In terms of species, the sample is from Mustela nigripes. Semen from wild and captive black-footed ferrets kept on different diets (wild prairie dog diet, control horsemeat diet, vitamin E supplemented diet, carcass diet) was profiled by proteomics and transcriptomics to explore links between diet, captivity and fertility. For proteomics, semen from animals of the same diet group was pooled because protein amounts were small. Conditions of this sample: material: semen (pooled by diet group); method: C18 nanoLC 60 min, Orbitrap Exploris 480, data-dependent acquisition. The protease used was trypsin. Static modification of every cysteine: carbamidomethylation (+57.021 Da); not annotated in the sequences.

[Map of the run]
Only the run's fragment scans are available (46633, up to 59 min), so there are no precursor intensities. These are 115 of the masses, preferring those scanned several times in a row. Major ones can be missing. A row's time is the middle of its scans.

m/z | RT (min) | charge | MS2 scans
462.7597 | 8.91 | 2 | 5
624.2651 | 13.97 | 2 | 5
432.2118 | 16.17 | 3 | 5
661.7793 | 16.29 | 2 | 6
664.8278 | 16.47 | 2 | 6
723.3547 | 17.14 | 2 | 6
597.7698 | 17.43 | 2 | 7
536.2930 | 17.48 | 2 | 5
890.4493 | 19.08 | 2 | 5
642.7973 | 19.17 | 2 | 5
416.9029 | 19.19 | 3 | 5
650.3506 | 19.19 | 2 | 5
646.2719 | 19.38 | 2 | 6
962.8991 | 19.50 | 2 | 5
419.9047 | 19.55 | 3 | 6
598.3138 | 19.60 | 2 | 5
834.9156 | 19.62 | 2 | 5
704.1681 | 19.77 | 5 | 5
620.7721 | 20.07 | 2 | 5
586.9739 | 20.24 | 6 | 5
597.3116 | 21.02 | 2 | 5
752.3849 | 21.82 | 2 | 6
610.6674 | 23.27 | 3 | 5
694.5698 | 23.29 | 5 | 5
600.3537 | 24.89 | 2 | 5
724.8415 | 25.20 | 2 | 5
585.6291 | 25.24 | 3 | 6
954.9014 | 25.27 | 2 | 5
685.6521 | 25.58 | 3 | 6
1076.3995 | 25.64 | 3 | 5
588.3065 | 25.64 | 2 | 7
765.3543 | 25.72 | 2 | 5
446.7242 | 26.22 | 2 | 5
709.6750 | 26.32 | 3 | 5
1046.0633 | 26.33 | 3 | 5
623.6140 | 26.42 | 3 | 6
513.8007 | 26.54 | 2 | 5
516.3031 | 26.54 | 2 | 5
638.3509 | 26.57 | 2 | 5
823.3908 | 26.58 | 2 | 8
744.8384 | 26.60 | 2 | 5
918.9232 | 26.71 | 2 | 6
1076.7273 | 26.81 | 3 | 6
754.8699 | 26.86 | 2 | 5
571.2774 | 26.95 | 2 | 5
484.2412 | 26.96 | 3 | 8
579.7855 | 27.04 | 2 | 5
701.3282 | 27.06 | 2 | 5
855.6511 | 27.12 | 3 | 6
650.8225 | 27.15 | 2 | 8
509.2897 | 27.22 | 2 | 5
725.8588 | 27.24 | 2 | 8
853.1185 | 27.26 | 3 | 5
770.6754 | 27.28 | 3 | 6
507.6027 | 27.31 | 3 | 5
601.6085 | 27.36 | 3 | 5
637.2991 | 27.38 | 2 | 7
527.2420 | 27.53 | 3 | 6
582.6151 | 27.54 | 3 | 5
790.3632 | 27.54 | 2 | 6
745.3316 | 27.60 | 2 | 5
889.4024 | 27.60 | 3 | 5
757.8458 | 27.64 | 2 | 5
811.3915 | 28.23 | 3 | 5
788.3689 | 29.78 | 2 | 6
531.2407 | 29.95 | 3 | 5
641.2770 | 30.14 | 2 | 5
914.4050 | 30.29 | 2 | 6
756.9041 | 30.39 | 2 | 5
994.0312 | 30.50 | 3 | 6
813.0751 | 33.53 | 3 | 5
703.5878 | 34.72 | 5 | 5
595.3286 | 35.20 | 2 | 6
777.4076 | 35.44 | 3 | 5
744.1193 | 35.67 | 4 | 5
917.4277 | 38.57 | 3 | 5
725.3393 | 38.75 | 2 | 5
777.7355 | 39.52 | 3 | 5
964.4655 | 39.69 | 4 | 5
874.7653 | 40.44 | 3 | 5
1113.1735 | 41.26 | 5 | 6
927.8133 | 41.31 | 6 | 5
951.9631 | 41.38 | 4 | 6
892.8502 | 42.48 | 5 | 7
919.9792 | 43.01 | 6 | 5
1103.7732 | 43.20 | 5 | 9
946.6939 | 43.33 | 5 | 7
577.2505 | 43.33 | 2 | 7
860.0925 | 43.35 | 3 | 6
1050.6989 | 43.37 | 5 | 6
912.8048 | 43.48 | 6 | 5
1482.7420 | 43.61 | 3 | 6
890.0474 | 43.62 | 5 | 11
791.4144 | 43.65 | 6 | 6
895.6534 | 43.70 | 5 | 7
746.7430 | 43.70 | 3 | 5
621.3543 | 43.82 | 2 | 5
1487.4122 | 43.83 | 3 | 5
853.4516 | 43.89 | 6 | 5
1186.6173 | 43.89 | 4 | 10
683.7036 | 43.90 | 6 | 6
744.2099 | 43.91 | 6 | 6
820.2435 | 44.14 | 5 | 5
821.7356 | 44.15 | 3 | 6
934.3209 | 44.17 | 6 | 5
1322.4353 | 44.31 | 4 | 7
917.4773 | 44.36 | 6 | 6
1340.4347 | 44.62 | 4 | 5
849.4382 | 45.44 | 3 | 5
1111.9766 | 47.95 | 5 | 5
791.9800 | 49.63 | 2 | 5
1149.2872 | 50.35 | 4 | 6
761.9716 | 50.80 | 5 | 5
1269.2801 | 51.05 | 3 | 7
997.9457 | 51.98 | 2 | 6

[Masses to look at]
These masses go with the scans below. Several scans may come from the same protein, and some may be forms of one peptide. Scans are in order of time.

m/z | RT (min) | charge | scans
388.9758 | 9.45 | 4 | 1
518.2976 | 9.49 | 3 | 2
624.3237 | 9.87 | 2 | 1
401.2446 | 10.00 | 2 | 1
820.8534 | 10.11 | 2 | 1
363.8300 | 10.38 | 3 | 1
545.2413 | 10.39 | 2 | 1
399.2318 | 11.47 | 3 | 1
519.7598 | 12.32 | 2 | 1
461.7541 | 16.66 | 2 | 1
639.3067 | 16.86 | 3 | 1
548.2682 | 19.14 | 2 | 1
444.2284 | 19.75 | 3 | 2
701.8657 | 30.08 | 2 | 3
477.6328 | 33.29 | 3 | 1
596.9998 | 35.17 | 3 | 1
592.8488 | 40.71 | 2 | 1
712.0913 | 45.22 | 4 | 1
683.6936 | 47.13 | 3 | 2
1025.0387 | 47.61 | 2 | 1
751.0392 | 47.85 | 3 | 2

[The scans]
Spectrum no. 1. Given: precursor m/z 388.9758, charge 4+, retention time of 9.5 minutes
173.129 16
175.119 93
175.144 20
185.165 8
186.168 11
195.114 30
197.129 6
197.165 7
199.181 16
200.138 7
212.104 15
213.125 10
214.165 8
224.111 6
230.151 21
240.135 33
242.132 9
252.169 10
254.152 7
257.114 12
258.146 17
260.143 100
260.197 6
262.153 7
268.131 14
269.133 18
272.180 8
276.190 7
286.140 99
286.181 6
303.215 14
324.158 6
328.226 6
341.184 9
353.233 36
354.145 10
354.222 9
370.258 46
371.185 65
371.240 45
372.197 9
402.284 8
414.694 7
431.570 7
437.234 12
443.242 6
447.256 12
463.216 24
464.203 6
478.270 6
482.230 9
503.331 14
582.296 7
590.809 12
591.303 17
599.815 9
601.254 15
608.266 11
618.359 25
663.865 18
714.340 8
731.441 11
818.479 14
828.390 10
Identified fragments:
ion	m/z
y1 +R	175.12
y2 +K	303.22
y3 +V	402.28
y4 +T	503.33
y4 2+	252.17
y5 +D	618.36
y6 +L	731.44
y7 +S	818.48
y8 2+ +H	478.27
y10 2+ +EN	599.82
y11 2+ +K	663.87
y10-H2O 2+	590.81
y10-NH3 2+	591.30
a2	199.18
Candidate peptides:
- LLKENHSLDTVKR [0.99]

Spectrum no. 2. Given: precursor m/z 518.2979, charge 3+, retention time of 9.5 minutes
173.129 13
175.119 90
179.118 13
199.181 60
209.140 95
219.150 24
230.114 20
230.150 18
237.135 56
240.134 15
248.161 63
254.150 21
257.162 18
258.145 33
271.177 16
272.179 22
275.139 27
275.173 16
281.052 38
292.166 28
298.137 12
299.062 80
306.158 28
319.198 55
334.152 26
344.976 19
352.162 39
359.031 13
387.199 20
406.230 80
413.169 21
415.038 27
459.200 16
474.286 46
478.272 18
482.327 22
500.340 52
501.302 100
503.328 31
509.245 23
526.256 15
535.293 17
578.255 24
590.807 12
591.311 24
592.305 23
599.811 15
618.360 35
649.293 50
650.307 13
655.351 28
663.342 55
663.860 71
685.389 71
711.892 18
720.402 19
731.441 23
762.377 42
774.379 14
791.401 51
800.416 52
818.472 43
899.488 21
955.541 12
Same neutral mass as scan 1, at another charge and at about the same time. Shared peaks include scan 1's y1, y4, y5, y6, y7, y8 2+, y10 2+ and y11 2+.
Identified fragments:
ion	m/z
y1 +R	175.12
y4 +TVK	503.33
y5 +D	618.36
y6 +L	731.44
y7 +S	818.47
y8 +H	955.54
y8 2+	478.27
y9 2+ +N	535.29
y10 2+ +E	599.81
y11 2+ +K	663.86
y12 2+ +L	720.40
y10-H2O 2+	590.81
y11-NH3 2+	655.35
y12-NH3 2+	711.89
a2	199.18
internal KENH	509.25
Candidate peptides:
- LLKENHSLDTVKR [0.99]
Apparently also in the isolation window: VFQASTQTR, charge 2, m/z 519.27; its peaks: y5 592.31, y6 663.34, b7 762.38, y7 791.40

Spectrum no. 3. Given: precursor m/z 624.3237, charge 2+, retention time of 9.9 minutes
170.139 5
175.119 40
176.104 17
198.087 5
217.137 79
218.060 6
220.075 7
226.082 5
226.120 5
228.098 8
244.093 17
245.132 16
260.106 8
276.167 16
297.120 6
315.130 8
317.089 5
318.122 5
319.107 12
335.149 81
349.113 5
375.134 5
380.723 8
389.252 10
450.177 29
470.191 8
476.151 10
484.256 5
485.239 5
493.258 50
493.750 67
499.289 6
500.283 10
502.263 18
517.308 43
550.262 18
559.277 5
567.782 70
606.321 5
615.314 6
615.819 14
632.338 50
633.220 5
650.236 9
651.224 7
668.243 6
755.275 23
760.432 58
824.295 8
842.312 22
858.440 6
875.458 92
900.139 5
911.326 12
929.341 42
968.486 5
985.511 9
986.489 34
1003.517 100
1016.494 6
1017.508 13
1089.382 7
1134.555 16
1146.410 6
Identified fragments:
ion	m/z
y1 +R	175.12
y2 +T	276.17
y3 +L	389.25
y4 +Q	517.31
y5 +D	632.34
y6 +K	760.43
y6 2+	380.72
y7 +D	875.46
y8 +Q	1003.52
y8 2+	502.26
y9 +M	1134.56
y9 2+	567.78
b2 +LM	245.13
y4-NH3	500.28
y7-NH3	858.44
y8-H2O	985.51
y8-NH3	986.49
y8-H2O 2+	493.26
y8-NH3 2+	493.75
a2	217.14
p-H2O 2+	615.31
internal QD	244.09
internal MQ	260.11
internal MQD	375.13
Candidate peptides:
- LMQDKDQLTR [0.99]

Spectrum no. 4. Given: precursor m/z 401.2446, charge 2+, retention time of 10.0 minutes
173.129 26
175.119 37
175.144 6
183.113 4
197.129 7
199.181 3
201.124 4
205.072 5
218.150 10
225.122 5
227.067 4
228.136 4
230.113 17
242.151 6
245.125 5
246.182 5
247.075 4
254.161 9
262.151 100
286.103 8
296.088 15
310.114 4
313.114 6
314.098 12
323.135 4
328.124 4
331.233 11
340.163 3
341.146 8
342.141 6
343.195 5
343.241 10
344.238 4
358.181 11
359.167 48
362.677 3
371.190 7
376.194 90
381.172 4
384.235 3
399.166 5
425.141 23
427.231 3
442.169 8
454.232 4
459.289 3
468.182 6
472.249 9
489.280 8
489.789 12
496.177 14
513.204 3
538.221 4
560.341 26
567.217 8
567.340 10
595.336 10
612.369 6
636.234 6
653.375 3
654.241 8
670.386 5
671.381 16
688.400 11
Identified fragments:
ion	m/z
y2 +AK	218.15
y3 +L	331.23
y4 +Q	459.29
y5 +T	560.34
y6 +Q	688.40
b2 +LQ	242.15
b3 +T	343.20
y2-NH3	201.12
y6-H2O	670.39
y6-NH3	671.38
b2-NH3	225.12
b4-NH3	454.23
Candidate peptides:
- LQTQLAK [0.90]

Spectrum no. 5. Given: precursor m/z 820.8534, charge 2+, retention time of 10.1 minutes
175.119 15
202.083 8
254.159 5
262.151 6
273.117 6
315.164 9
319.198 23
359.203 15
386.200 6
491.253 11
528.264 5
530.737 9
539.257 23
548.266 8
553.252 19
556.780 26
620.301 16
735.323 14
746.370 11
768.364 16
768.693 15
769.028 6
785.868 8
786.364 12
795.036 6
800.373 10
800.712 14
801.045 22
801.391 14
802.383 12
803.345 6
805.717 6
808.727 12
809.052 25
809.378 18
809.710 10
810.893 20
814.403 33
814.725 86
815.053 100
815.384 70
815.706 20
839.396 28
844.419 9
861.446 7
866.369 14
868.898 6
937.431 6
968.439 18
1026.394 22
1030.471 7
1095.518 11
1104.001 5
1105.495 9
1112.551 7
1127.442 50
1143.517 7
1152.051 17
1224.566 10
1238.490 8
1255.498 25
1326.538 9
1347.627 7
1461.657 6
Identified fragments:
ion	m/z
y1 +R	175.12
y2 +S	262.15
y5 +GAT	491.25
y6 +E	620.30
y7 +D	735.32
y8 +M	866.37
y9 +C	1026.39
y10 +T	1127.44
y11 +Q	1255.50
y12 +A	1326.54
b3 +ISN	315.16
b4 +A	386.20
y11-NH3	1238.49
Candidate peptides:
- ISNAQTCMDEGATSR [0.99]
Apparently also in the isolation window: RPFWHDEHIEGGHSSTARPSR, charge 3, m/z 820.39; its peaks: b2 254.16, y3 359.20, b6 839.40, y8 861.45, b7 968.44, b8 1105.50, y11 1112.55, b10 1347.63, b12 1461.66

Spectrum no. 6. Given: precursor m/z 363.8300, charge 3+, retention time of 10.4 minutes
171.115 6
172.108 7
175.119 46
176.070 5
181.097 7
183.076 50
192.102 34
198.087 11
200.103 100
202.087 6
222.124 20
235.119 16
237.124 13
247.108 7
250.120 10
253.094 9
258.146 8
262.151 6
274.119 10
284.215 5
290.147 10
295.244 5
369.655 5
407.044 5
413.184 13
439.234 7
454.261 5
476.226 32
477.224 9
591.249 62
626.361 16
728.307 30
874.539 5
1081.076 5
Identified fragments:
ion	m/z
y1 +R	175.12
y2 +D	290.15
y3 +W	476.23
y4 +D	591.25
y5 +H	728.31
y6 2+ +P	413.18
b4 2+	250.12
b2-H2O	247.11
a2	237.12
Candidate peptides:
- YTPHDWDR [0.99]

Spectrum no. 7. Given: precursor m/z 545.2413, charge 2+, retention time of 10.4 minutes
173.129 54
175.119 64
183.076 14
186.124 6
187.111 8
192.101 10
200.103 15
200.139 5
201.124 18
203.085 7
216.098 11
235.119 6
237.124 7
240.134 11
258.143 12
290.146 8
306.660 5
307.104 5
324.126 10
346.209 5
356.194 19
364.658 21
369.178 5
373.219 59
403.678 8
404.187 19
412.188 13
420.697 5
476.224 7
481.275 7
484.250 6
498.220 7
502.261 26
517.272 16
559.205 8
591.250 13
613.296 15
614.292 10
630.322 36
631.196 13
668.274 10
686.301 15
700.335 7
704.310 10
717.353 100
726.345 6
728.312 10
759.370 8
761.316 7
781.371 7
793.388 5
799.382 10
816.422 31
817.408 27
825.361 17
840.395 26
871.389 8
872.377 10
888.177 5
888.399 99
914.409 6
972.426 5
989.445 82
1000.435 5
Same neutral mass as scan 6, at another charge and at about the same time. Shared peaks include that scan's y1, y2, y3, y4 and y5.
Identified fragments:
ion	m/z
y1 +R	175.12
y2 +D	290.15
y3 +W	476.22
y4 +D	591.25
y5 +H	728.31
y5 2+	364.66
y6 +P	825.36
a2	237.12
Candidate peptides:
- YTPHDWDR [0.99]
Apparently also in the isolation window: EKEETSIVSQEPTR, charge 3, m/z 544.94; its peaks: b2 258.14, y3 373.22, y4 502.26, y5 630.32, b6 704.31, y6 717.35, y7 816.42

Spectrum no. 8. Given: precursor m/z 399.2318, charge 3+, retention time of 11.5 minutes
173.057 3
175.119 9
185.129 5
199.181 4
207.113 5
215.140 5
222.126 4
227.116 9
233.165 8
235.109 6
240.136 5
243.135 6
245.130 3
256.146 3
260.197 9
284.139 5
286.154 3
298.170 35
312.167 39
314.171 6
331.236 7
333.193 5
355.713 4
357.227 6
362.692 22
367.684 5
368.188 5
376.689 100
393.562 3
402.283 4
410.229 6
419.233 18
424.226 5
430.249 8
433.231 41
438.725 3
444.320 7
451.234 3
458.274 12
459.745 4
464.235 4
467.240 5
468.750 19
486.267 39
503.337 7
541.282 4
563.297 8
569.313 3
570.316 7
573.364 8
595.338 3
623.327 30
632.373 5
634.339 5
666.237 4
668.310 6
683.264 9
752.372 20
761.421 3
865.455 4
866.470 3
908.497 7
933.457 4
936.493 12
Identified fragments:
ion	m/z
y2 +IK	260.20
y3 +A	331.24
y4 +L	444.32
y5 +E	573.36
y6 2+ +H	355.71
b3 +SRL	357.23
b4 +E	486.27
b5 +H	623.33
b5 2+	312.17
b6 +E	752.37
b6 2+	376.69
b7 +L	865.46
b7 2+	433.23
b8 +A	936.49
b8 2+	468.75
b2-NH3	227.12
b6-H2O 2+	367.68
b7-H2O 2+	424.23
b8-H2O 2+	459.75
a4	458.27
a8	908.50
internal LA	185.13
internal LE-CO	215.14
internal LE	243.14
internal ELA	314.17
internal HELA	451.23
Candidate peptides:
- SRLEHELAIK [0.99]

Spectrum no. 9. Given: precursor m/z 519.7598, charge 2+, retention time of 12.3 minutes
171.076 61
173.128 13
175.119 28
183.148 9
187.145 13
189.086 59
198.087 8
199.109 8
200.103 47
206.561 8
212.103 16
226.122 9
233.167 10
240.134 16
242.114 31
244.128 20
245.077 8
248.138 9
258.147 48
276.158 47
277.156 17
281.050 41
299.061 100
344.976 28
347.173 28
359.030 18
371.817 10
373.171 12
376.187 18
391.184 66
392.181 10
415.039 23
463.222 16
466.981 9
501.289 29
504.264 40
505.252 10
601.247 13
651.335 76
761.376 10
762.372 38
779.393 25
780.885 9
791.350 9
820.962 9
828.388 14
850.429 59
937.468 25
Identified fragments:
ion	m/z
y2 +EK	276.16
y3 +D	391.18
y4 +I	504.26
y5 +F	651.34
y6 +Q	779.39
y7 +A	850.43
y8 +S	937.47
b2 +TS	189.09
y2-H2O	258.15
y3-H2O	373.17
y4-NH3 2+	244.13
y6-H2O	761.38
y6-NH3	762.37
b2-H2O	171.08
b3-H2O	242.11
internal AQ	200.10
internal DE	245.08
internal AQF	347.17
internal FID	376.19
Candidate peptides:
- TSAQFIDEK [0.99]

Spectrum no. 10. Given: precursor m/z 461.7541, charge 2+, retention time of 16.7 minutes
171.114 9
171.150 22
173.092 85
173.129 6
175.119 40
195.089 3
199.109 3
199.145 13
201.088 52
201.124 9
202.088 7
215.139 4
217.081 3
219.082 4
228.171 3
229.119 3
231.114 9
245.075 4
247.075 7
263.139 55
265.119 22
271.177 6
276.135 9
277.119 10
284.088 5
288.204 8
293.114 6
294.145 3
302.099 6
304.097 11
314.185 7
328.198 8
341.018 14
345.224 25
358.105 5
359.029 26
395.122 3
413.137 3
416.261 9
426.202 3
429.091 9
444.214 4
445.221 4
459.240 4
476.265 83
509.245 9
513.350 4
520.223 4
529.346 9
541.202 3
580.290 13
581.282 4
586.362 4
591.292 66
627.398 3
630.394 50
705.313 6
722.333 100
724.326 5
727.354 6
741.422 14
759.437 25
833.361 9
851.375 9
Identified fragments:
ion	m/z
y1 +R	175.12
y2 +I	288.20
y3 +Q	416.26
y4 +L	529.35
y5 +T	630.39
y6 +E	759.44
b2 +YE	293.11
y2-NH3	271.18
y6-H2O	741.42
a2	265.12
Candidate peptides:
- YETLQIR [0.99]
Apparently also in the isolation window: AEMDMGLR, charge 2, m/z 461.71; its peaks: b2 201.09, y3 345.22, y4 476.27, y5 591.29, y6 722.33, y7 851.38

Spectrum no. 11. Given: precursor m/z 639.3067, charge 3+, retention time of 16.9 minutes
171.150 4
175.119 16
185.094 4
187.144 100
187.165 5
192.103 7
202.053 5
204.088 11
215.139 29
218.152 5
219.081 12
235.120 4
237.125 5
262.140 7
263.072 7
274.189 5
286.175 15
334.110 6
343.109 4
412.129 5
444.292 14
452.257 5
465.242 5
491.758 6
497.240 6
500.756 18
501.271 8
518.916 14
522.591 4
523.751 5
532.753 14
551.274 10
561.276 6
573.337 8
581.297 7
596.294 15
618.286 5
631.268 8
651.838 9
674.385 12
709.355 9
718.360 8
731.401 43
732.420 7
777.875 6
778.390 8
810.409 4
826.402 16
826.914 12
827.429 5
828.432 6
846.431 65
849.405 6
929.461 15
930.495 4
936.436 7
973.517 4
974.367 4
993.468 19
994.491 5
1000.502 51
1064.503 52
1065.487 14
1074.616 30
Identified fragments:
ion	m/z
y1 +R	175.12
y2 +V	274.19
y8 2+	501.27
y10 2+ +WD	651.84
y11 2+ +D	709.36
y12 2+ +H	777.88
y12 3+	518.92
y13 2+ +P	826.40
y13 3+	551.27
y7-H2O	827.43
y7-NH3	828.43
a2	237.13
Candidate peptides:
- YTPHDWDRSNELQVR [0.90]

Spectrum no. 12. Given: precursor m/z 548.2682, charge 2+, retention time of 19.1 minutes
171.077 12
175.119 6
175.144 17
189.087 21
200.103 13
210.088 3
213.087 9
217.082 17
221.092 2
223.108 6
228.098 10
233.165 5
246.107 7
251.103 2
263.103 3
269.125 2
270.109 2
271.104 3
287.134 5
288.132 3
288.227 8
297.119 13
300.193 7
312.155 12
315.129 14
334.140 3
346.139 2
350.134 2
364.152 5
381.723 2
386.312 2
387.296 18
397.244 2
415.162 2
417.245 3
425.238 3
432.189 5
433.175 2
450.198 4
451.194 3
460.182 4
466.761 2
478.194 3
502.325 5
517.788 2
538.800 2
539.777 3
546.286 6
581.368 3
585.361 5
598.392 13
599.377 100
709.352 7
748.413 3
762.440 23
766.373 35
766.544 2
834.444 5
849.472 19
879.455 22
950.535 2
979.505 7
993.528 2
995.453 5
Identified fragments:
ion	m/z
y1 +R	175.12
y3 +LE	417.25
y4 +E	546.29
y5 +Y	709.35
y6 +G	766.37
y7 +L	879.46
b2 +SE	217.08
y2-NH3	287.13
b3-H2O	312.16
a2	189.09
internal GYE	350.13
Candidate peptides:
- SELGYELER [0.99]

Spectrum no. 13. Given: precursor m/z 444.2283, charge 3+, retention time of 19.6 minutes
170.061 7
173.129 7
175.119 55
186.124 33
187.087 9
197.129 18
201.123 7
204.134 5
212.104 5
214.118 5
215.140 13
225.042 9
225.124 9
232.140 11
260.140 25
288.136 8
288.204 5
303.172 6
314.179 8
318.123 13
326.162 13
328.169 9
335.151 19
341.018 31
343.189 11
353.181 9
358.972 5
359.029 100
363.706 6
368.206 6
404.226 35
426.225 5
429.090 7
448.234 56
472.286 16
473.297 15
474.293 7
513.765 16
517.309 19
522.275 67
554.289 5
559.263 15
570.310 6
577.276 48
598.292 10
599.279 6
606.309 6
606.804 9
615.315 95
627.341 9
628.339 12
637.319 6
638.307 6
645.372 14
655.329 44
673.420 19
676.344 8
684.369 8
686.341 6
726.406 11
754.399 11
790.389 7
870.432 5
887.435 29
Identified fragments:
ion	m/z
y1 +R	175.12
y2 +C	335.15
y3 +L	448.23
y4 +E	577.28
y5 +V	676.34
y6 +N	790.39
y7 +P	887.44
y8 2+ +R	522.28
y9 2+ +W	615.32
b2 +TW	288.14
b5 +RPN	655.33
b5 2+	328.17
b6 +V	754.40
y2-NH3	318.12
y4-H2O	559.26
y8-NH3 2+	513.77
y9-H2O 2+	606.31
y9-NH3 2+	606.80
b3-H2O	426.23
b5-H2O	637.32
b5-NH3	638.31
a2	260.14
a5	627.34
a6	726.41
internal NV-CO	186.12
internal PN	212.10
internal NV	214.12
internal WR	343.19
internal RPN	368.21
Candidate peptides:
- TWRPNVELCR [0.99]

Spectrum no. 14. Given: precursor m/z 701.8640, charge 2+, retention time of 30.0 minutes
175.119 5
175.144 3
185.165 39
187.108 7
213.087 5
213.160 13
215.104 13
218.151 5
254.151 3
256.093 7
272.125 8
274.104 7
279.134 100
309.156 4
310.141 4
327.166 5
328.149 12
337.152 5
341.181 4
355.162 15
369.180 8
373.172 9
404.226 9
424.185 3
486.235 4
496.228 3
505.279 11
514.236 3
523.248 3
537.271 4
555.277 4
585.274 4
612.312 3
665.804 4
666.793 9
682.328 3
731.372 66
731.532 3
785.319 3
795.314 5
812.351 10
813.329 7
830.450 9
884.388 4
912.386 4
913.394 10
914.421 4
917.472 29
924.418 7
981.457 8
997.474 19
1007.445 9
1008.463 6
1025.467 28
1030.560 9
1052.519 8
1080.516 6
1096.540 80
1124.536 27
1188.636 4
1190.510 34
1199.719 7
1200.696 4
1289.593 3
Identified fragments:
ion	m/z
y2 +AK	218.15
y3 +W	404.23
y4 +T	505.28
y6 +PE	731.37
y7 +V	830.45
y8 +S	917.47
y9 +I	1030.56
y11 +GT	1188.64
b2 +VD	215.10
b3 +G	272.13
b4 +T	373.17
b4-H2O	355.16
b6-H2O	555.28
a2	187.11
internal DGT-H2O	256.09
internal DGT	274.10
internal PET-H2O	310.14
internal PET	328.15
Candidate peptides:
- VDGTISVPETWAK [0.99]

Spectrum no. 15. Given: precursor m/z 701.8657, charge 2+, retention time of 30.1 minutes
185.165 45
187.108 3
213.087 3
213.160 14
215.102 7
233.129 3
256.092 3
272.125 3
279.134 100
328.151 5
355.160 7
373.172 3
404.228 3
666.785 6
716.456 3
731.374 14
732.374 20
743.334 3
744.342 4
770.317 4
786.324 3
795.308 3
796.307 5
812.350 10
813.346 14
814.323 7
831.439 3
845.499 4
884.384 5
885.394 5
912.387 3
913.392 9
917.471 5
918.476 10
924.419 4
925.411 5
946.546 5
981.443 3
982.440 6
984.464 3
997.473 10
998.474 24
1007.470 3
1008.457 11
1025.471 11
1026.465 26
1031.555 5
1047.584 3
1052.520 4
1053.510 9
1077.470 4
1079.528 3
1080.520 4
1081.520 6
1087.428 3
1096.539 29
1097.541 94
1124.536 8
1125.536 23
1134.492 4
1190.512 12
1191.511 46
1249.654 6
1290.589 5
Same precursor as scan 14 and at about the same time. Shared peaks include scan 14's b2, b3, b4, y3, y6 and y8.
Identified fragments:
ion	m/z
y3 +WAK	404.23
y6 +PET	731.37
y8 +SV	917.47
b2 +VD	215.10
b3 +G	272.13
b4 +T	373.17
b4-H2O	355.16
a2	187.11
Candidate peptides:
- VDGTISVPETWAK [0.90]

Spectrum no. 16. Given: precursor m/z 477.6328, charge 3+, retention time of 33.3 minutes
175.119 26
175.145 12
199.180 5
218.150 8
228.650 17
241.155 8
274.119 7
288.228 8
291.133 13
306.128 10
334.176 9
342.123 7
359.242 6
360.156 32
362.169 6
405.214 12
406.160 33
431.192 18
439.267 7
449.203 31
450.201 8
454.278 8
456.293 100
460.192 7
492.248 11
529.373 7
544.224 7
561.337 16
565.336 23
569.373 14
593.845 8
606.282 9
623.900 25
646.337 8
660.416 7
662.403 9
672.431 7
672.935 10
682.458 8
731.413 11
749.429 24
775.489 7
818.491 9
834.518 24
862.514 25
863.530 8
Identified fragments:
ion	m/z
y1 +R	175.12
y3 +AL	359.24
y4 +P	456.29
y4 2+	228.65
y5 +L	569.37
y6 +I	682.46
y11 2+	623.90
y12 2+ +P	672.43
b4	454.28
b7 +PPT	749.43
b8 +I	862.51
y4-NH3	439.27
y8-NH3	863.53
b7-H2O	731.41
a8	834.52
internal PLRPPT	662.40
y12 2+ 13C	672.94
Candidate peptides:
- SPLRPPTILPALR [0.99]

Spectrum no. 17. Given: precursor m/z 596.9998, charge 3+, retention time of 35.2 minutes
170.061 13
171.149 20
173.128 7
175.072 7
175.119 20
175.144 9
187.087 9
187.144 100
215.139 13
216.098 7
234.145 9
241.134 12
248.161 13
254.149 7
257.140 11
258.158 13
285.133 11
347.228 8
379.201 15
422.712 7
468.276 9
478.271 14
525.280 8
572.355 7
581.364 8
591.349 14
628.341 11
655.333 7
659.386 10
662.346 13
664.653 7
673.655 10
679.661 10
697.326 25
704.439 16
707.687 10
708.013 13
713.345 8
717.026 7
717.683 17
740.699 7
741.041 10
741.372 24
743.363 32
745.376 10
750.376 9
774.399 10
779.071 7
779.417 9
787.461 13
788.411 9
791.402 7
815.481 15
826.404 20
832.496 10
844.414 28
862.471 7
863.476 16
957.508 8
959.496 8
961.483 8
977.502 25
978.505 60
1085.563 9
Identified fragments:
ion	m/z
y2 +TK	248.16
y3 +M	379.20
y4 +V	478.27
y5 +L	591.35
y6 +L	704.44
y7 +Q	832.50
b5	628.34
b6 +D	743.36
b7 +T	844.41
b7 2+	422.71
b8 +L	957.51
b9 +Q	1085.56
b7-H2O	826.40
Candidate peptides:
- LRETQDTLQLLVMTK [0.99]

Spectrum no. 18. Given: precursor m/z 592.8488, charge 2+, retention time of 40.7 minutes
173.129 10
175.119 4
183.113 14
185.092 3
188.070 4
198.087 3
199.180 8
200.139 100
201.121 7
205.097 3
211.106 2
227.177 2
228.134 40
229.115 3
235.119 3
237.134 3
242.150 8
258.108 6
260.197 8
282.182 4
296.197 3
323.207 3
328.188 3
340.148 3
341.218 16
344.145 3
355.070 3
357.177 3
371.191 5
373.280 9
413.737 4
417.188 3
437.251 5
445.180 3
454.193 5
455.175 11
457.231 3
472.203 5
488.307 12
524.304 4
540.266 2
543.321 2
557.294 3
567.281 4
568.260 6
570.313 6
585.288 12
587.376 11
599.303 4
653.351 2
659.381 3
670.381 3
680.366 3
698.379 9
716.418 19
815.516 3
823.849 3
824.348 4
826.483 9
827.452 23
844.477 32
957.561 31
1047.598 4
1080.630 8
Identified fragments:
ion	m/z
y2 +LK	260.20
y3 +L	373.28
y4 +D	488.31
y5 +V	587.38
y6 +E	716.42
y7 +Q	844.48
y8 +I	957.56
b2 +NL	228.13
b3 +I	341.22
y7-NH3	827.45
y7-H2O 2+	413.74
b2-NH3	211.11
b3-H2O	323.21
b6-NH3	680.37
a2	200.14
internal LI-CO	199.18
internal LI	227.18
internal IQ	242.15
internal QE	258.11
internal VDL	328.19
internal EVD	344.15
internal QEV	357.18
internal IQE	371.19
internal EVDL	457.23
internal QEVD	472.20
Candidate peptides:
- NLIQEVDLLK [0.99]

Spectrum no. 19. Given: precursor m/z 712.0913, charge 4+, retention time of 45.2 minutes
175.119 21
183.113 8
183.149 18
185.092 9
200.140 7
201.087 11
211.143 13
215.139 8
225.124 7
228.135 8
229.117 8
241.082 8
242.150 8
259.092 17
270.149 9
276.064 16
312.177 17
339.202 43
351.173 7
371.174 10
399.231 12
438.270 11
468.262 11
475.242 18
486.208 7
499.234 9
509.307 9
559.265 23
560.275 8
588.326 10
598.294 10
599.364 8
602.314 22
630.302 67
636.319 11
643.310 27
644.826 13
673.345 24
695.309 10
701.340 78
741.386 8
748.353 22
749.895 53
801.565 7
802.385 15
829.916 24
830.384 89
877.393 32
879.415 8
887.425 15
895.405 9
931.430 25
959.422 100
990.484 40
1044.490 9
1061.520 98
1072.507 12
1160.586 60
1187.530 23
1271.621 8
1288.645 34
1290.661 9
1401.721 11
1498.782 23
Identified fragments:
ion	m/z
y1 +R	175.12
y2 +H	312.18
y3 +Y	475.24
y4 +L	588.33
y5 +C	748.35
y6 +E	877.39
y7 +L	990.48
y8 +A	1061.52
y9 +V	1160.59
y10 +Q	1288.65
y10 2+	644.83
y11 +L	1401.72
y12 +P	1498.78
y12 2+	749.90
y13 2+ +C	829.92
y14 2+ +D	887.43
b3 +RLE	399.23
b4 +C	559.27
b5 +A	630.30
b6 +A	701.34
b6 2+	351.17
b7 +E	830.38
b8 +E	959.42
b9 +L	1072.51
b10 +D	1187.53
y8-NH3	1044.49
y10-NH3	1271.62
y10-NH3 2+	636.32
y12-NH3 2+	741.39
a6	673.35
a7	802.39
a8	931.43
internal PL-CO	183.15
internal QV-CO	200.14
internal AE	201.09
internal PL	211.14
internal QV	228.14
internal LD	229.12
internal EE-H2O	241.08
internal LQ	242.15
internal EE	259.09
internal DC	276.06
internal PLQ	339.20
internal CPL	371.17
internal PLQV	438.27
internal CPLQ	499.23
internal PLQVA	509.31
Candidate peptides:
- RLECAAEELDCPLQVALECLYHR [0.99]

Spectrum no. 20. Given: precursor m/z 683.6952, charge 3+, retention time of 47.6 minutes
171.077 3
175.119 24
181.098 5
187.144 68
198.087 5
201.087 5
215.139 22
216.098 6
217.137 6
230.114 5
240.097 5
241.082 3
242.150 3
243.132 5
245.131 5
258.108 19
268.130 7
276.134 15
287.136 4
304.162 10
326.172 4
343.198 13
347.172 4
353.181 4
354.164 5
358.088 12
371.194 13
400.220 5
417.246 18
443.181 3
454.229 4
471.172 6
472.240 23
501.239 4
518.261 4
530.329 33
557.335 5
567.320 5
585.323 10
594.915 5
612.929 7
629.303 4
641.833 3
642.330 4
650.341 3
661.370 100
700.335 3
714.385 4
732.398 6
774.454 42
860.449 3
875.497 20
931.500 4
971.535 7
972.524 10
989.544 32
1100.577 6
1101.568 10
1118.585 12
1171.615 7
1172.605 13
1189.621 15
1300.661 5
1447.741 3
Identified fragments:
ion	m/z
y1 +R	175.12
y2 +E	304.16
y3 +L	417.25
y4 +L	530.33
y5 +M	661.37
y6 +I	774.45
y7 +T	875.50
y8 +N	989.54
y9 +E	1118.59
y10 +A	1189.62
b2 +TL	215.14
b3 +Q	343.20
b4 +E	472.24
b5 +I	585.32
b6 +F	732.40
b7 +Q	860.45
y2-NH3	287.14
y3-NH3	400.22
y8-H2O	971.54
y8-NH3	972.52
y9-H2O	1100.58
y9-NH3	1101.57
y10-H2O	1171.62
y10-NH3	1172.61
y11-NH3	1300.66
y11-H2O 2+	650.34
b3-NH3	326.17
b4-H2O	454.23
b6-H2O	714.39
a2	187.14
internal NT-H2O	198.09
internal AE	201.09
internal NT	216.10
internal IM-CO	217.14
internal QE-CO	230.11
internal QE-H2O	240.10
internal LQ	242.15
internal EI	243.13
internal IM	245.13
internal QE	258.11
internal FQ	276.13
internal FQA	347.17
internal LQE-H2O	353.18
internal LQE	371.19
internal QEIF	518.26
Candidate peptides:
- TLQEIFQAENTIMLLER [0.99]

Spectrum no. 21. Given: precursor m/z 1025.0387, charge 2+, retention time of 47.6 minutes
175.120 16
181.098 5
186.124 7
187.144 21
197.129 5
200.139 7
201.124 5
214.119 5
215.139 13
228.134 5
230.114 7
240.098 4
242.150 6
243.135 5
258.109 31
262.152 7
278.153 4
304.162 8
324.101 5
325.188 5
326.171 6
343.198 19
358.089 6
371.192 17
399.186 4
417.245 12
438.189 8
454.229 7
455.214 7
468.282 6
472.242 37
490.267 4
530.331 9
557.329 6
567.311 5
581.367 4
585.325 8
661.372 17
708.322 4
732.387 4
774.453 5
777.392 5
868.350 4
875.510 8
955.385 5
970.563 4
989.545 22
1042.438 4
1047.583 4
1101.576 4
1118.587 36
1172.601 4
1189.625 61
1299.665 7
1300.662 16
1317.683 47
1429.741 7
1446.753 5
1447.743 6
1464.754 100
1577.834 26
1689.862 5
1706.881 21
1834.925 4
Same neutral mass as scan 20, at another charge and at about the same time. Shared peaks include scan 20's y3, y4, y5, y6, y7, y8, y9 and y10.
Identified fragments:
ion	m/z
y1 +R	175.12
y2 +E	304.16
y3 +L	417.25
y4 +L	530.33
y5 +M	661.37
y6 +I	774.45
y7 +T	875.51
y8 +N	989.55
y9 +E	1118.59
y10 +A	1189.63
y11 +Q	1317.68
y12 +F	1464.75
y13 +I	1577.83
y14 +E	1706.88
y15 +Q	1834.93
b2 +TL	215.14
b3 +Q	343.20
b4 +E	472.24
b5 +I	585.33
b6 +F	732.39
y10-NH3	1172.60
y11-H2O	1299.67
y11-NH3	1300.66
y12-H2O	1446.75
y14-NH3	1689.86
b2-H2O	197.13
b3-H2O	325.19
b3-NH3	326.17
b4-H2O	454.23
b4-NH3	455.21
b5-H2O	567.31
a2	187.14
a5	557.33
internal QE-CO	230.11
internal QE-H2O	240.10
internal LQ	242.15
internal EI	243.14
internal QE	258.11
internal LQE	371.19
Candidate peptides:
- TLQEIFQAENTIMLLER [0.99]

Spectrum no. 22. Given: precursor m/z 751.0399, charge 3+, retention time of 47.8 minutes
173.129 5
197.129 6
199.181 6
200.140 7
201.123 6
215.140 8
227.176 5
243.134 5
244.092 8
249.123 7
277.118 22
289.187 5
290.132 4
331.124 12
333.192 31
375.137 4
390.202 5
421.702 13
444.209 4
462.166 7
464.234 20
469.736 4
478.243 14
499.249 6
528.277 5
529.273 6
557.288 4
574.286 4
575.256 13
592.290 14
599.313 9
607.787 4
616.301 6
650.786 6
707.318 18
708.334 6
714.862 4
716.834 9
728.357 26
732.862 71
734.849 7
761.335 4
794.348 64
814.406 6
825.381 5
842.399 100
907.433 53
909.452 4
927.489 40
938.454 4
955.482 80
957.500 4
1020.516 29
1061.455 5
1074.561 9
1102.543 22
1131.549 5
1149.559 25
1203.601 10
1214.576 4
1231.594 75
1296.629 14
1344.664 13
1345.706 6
Identified fragments:
ion	m/z
y2 +WK	333.19
y3 +M	464.23
y4 +Q	592.29
y5 +D	707.32
y6 +S	794.35
y7 +L	907.43
y8 +I	1020.52
y9 +E	1149.56
y10 +F	1296.63
b4	528.28
b5 +A	599.31
b6 +E	728.36
b7 +N	842.40
b7 2+	421.70
b8 +L	955.48
b8 2+	478.24
b9 +F	1102.54
b10 +E	1231.59
b10 2+	616.30
y9-H2O	1131.55
b8-NH3	938.45
b8-NH3 2+	469.74
b10-NH3	1214.58
b10-NH3 2+	607.79
a7	814.41
a8	927.49
a9	1074.56
a10	1203.60
internal LS-CO	173.13
internal IL-CO	199.18
internal LS	201.12
internal EI-CO	215.14
internal IL	227.18
internal EI	243.13
internal EN	244.09
internal FE-CO	249.12
internal FE	277.12
internal SDQ	331.12
internal LFE	390.20
internal LSDQ	444.21
internal SDQM	462.17
Candidate peptides:
- LREEAENLFEILSDQMWK [0.99]

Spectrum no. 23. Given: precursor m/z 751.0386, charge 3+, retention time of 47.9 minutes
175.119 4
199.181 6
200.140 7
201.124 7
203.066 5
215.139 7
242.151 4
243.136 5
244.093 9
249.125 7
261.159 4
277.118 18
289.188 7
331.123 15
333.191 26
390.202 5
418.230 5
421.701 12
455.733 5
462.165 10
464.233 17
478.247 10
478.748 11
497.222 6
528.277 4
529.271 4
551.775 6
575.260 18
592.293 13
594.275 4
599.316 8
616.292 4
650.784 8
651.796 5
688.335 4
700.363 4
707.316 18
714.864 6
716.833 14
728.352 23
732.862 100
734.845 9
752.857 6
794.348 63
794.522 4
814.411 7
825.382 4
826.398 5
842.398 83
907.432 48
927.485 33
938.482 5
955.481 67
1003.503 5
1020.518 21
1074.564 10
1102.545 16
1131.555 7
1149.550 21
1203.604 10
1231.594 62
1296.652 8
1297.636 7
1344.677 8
The same precursor as scan 22 and at about the same time. Shared peaks include that scan's y3, y4, y5, y6, y7, y8, y9 and y10.
Identified fragments:
ion	m/z
y2 +WK	333.19
y3 +M	464.23
y4 +Q	592.29
y5 +D	707.32
y6 +S	794.35
y7 +L	907.43
y8 +I	1020.52
y9 +E	1149.55
y10 +F	1296.65
b4	528.28
b5 +A	599.32
b6 +E	728.35
b7 +N	842.40
b7 2+	421.70
b8 +L	955.48
b8 2+	478.25
b9 +F	1102.55
b9 2+	551.78
b10 +E	1231.59
b10 2+	616.29
b11 +I	1344.68
y4-NH3	575.26
y8-NH3	1003.50
y9-H2O	1131.56
b7-NH3	825.38
a6	700.36
a8	927.49
a10	1203.60
internal LS	201.12
internal SD	203.07
internal EN	244.09
internal FE-CO	249.13
internal LF	261.16
internal FE	277.12
internal SDQ	331.12
internal LFE	390.20
internal SDQM	462.17
b8 2+ 13C	478.75
Candidate peptides:
- LREEAENLFEILSDQMWK [0.99]

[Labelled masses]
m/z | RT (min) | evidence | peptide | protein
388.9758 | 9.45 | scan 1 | LLKENHSLDTVKR | TEKT5
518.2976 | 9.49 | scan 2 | LLKENHSLDTVKR | TEKT5
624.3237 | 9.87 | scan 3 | LMQDKDQLTR | TEKT5
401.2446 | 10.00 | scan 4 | LQTQLAK | TEKT5
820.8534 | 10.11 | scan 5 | ISNAQTCMDEGATSR | TEKT5
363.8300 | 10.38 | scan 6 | YTPHDWDR | TEKT5
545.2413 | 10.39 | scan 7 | YTPHDWDR | TEKT5
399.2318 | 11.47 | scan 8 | SRLEHELAIK | TEKT5
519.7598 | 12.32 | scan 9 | TSAQFIDEK | TEKT5
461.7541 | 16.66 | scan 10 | YETLQIR | Uncharacterized protein LOC101691438 isoform X1 (A0A8U0NWR1)
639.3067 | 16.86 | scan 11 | YTPHDWDRSNELQVR | TEKT5
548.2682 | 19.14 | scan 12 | SELGYELER | TEKT5
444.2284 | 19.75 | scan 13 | TWRPNVELCR | TEKT5
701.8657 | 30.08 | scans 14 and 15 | VDGTISVPETWAK | TEKT5
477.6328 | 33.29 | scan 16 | SPLRPPTILPALR | TEKT5
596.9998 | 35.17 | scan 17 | LRETQDTLQLLVMTK | TEKT5
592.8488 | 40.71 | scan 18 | NLIQEVDLLK | TEKT5
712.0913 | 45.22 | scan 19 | RLECAAEELDCPLQVALECLYHR | TEKT5
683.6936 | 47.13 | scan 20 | TLQEIFQAENTIMLLER | TEKT5
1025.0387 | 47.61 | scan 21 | TLQEIFQAENTIMLLER | TEKT5
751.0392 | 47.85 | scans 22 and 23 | LREEAENLFEILSDQMWK | TEKT5

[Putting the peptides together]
- Scans 1, 2, 3, 4, 5, 6, 7, 8, 9, 11, 12, 13, 14, 15, 16, 17, 18, 19, 20, 21, 22 and 23: 17 peptides of Tektin (TEKT5, M3YT93, Mustela putorius). These scans cover residues 59-86, 93-107, 126-135, 157-201, 217-226, 261-269, 289-301, 320-337, 360-383, 403-412 and 437-461 of its 489 residues.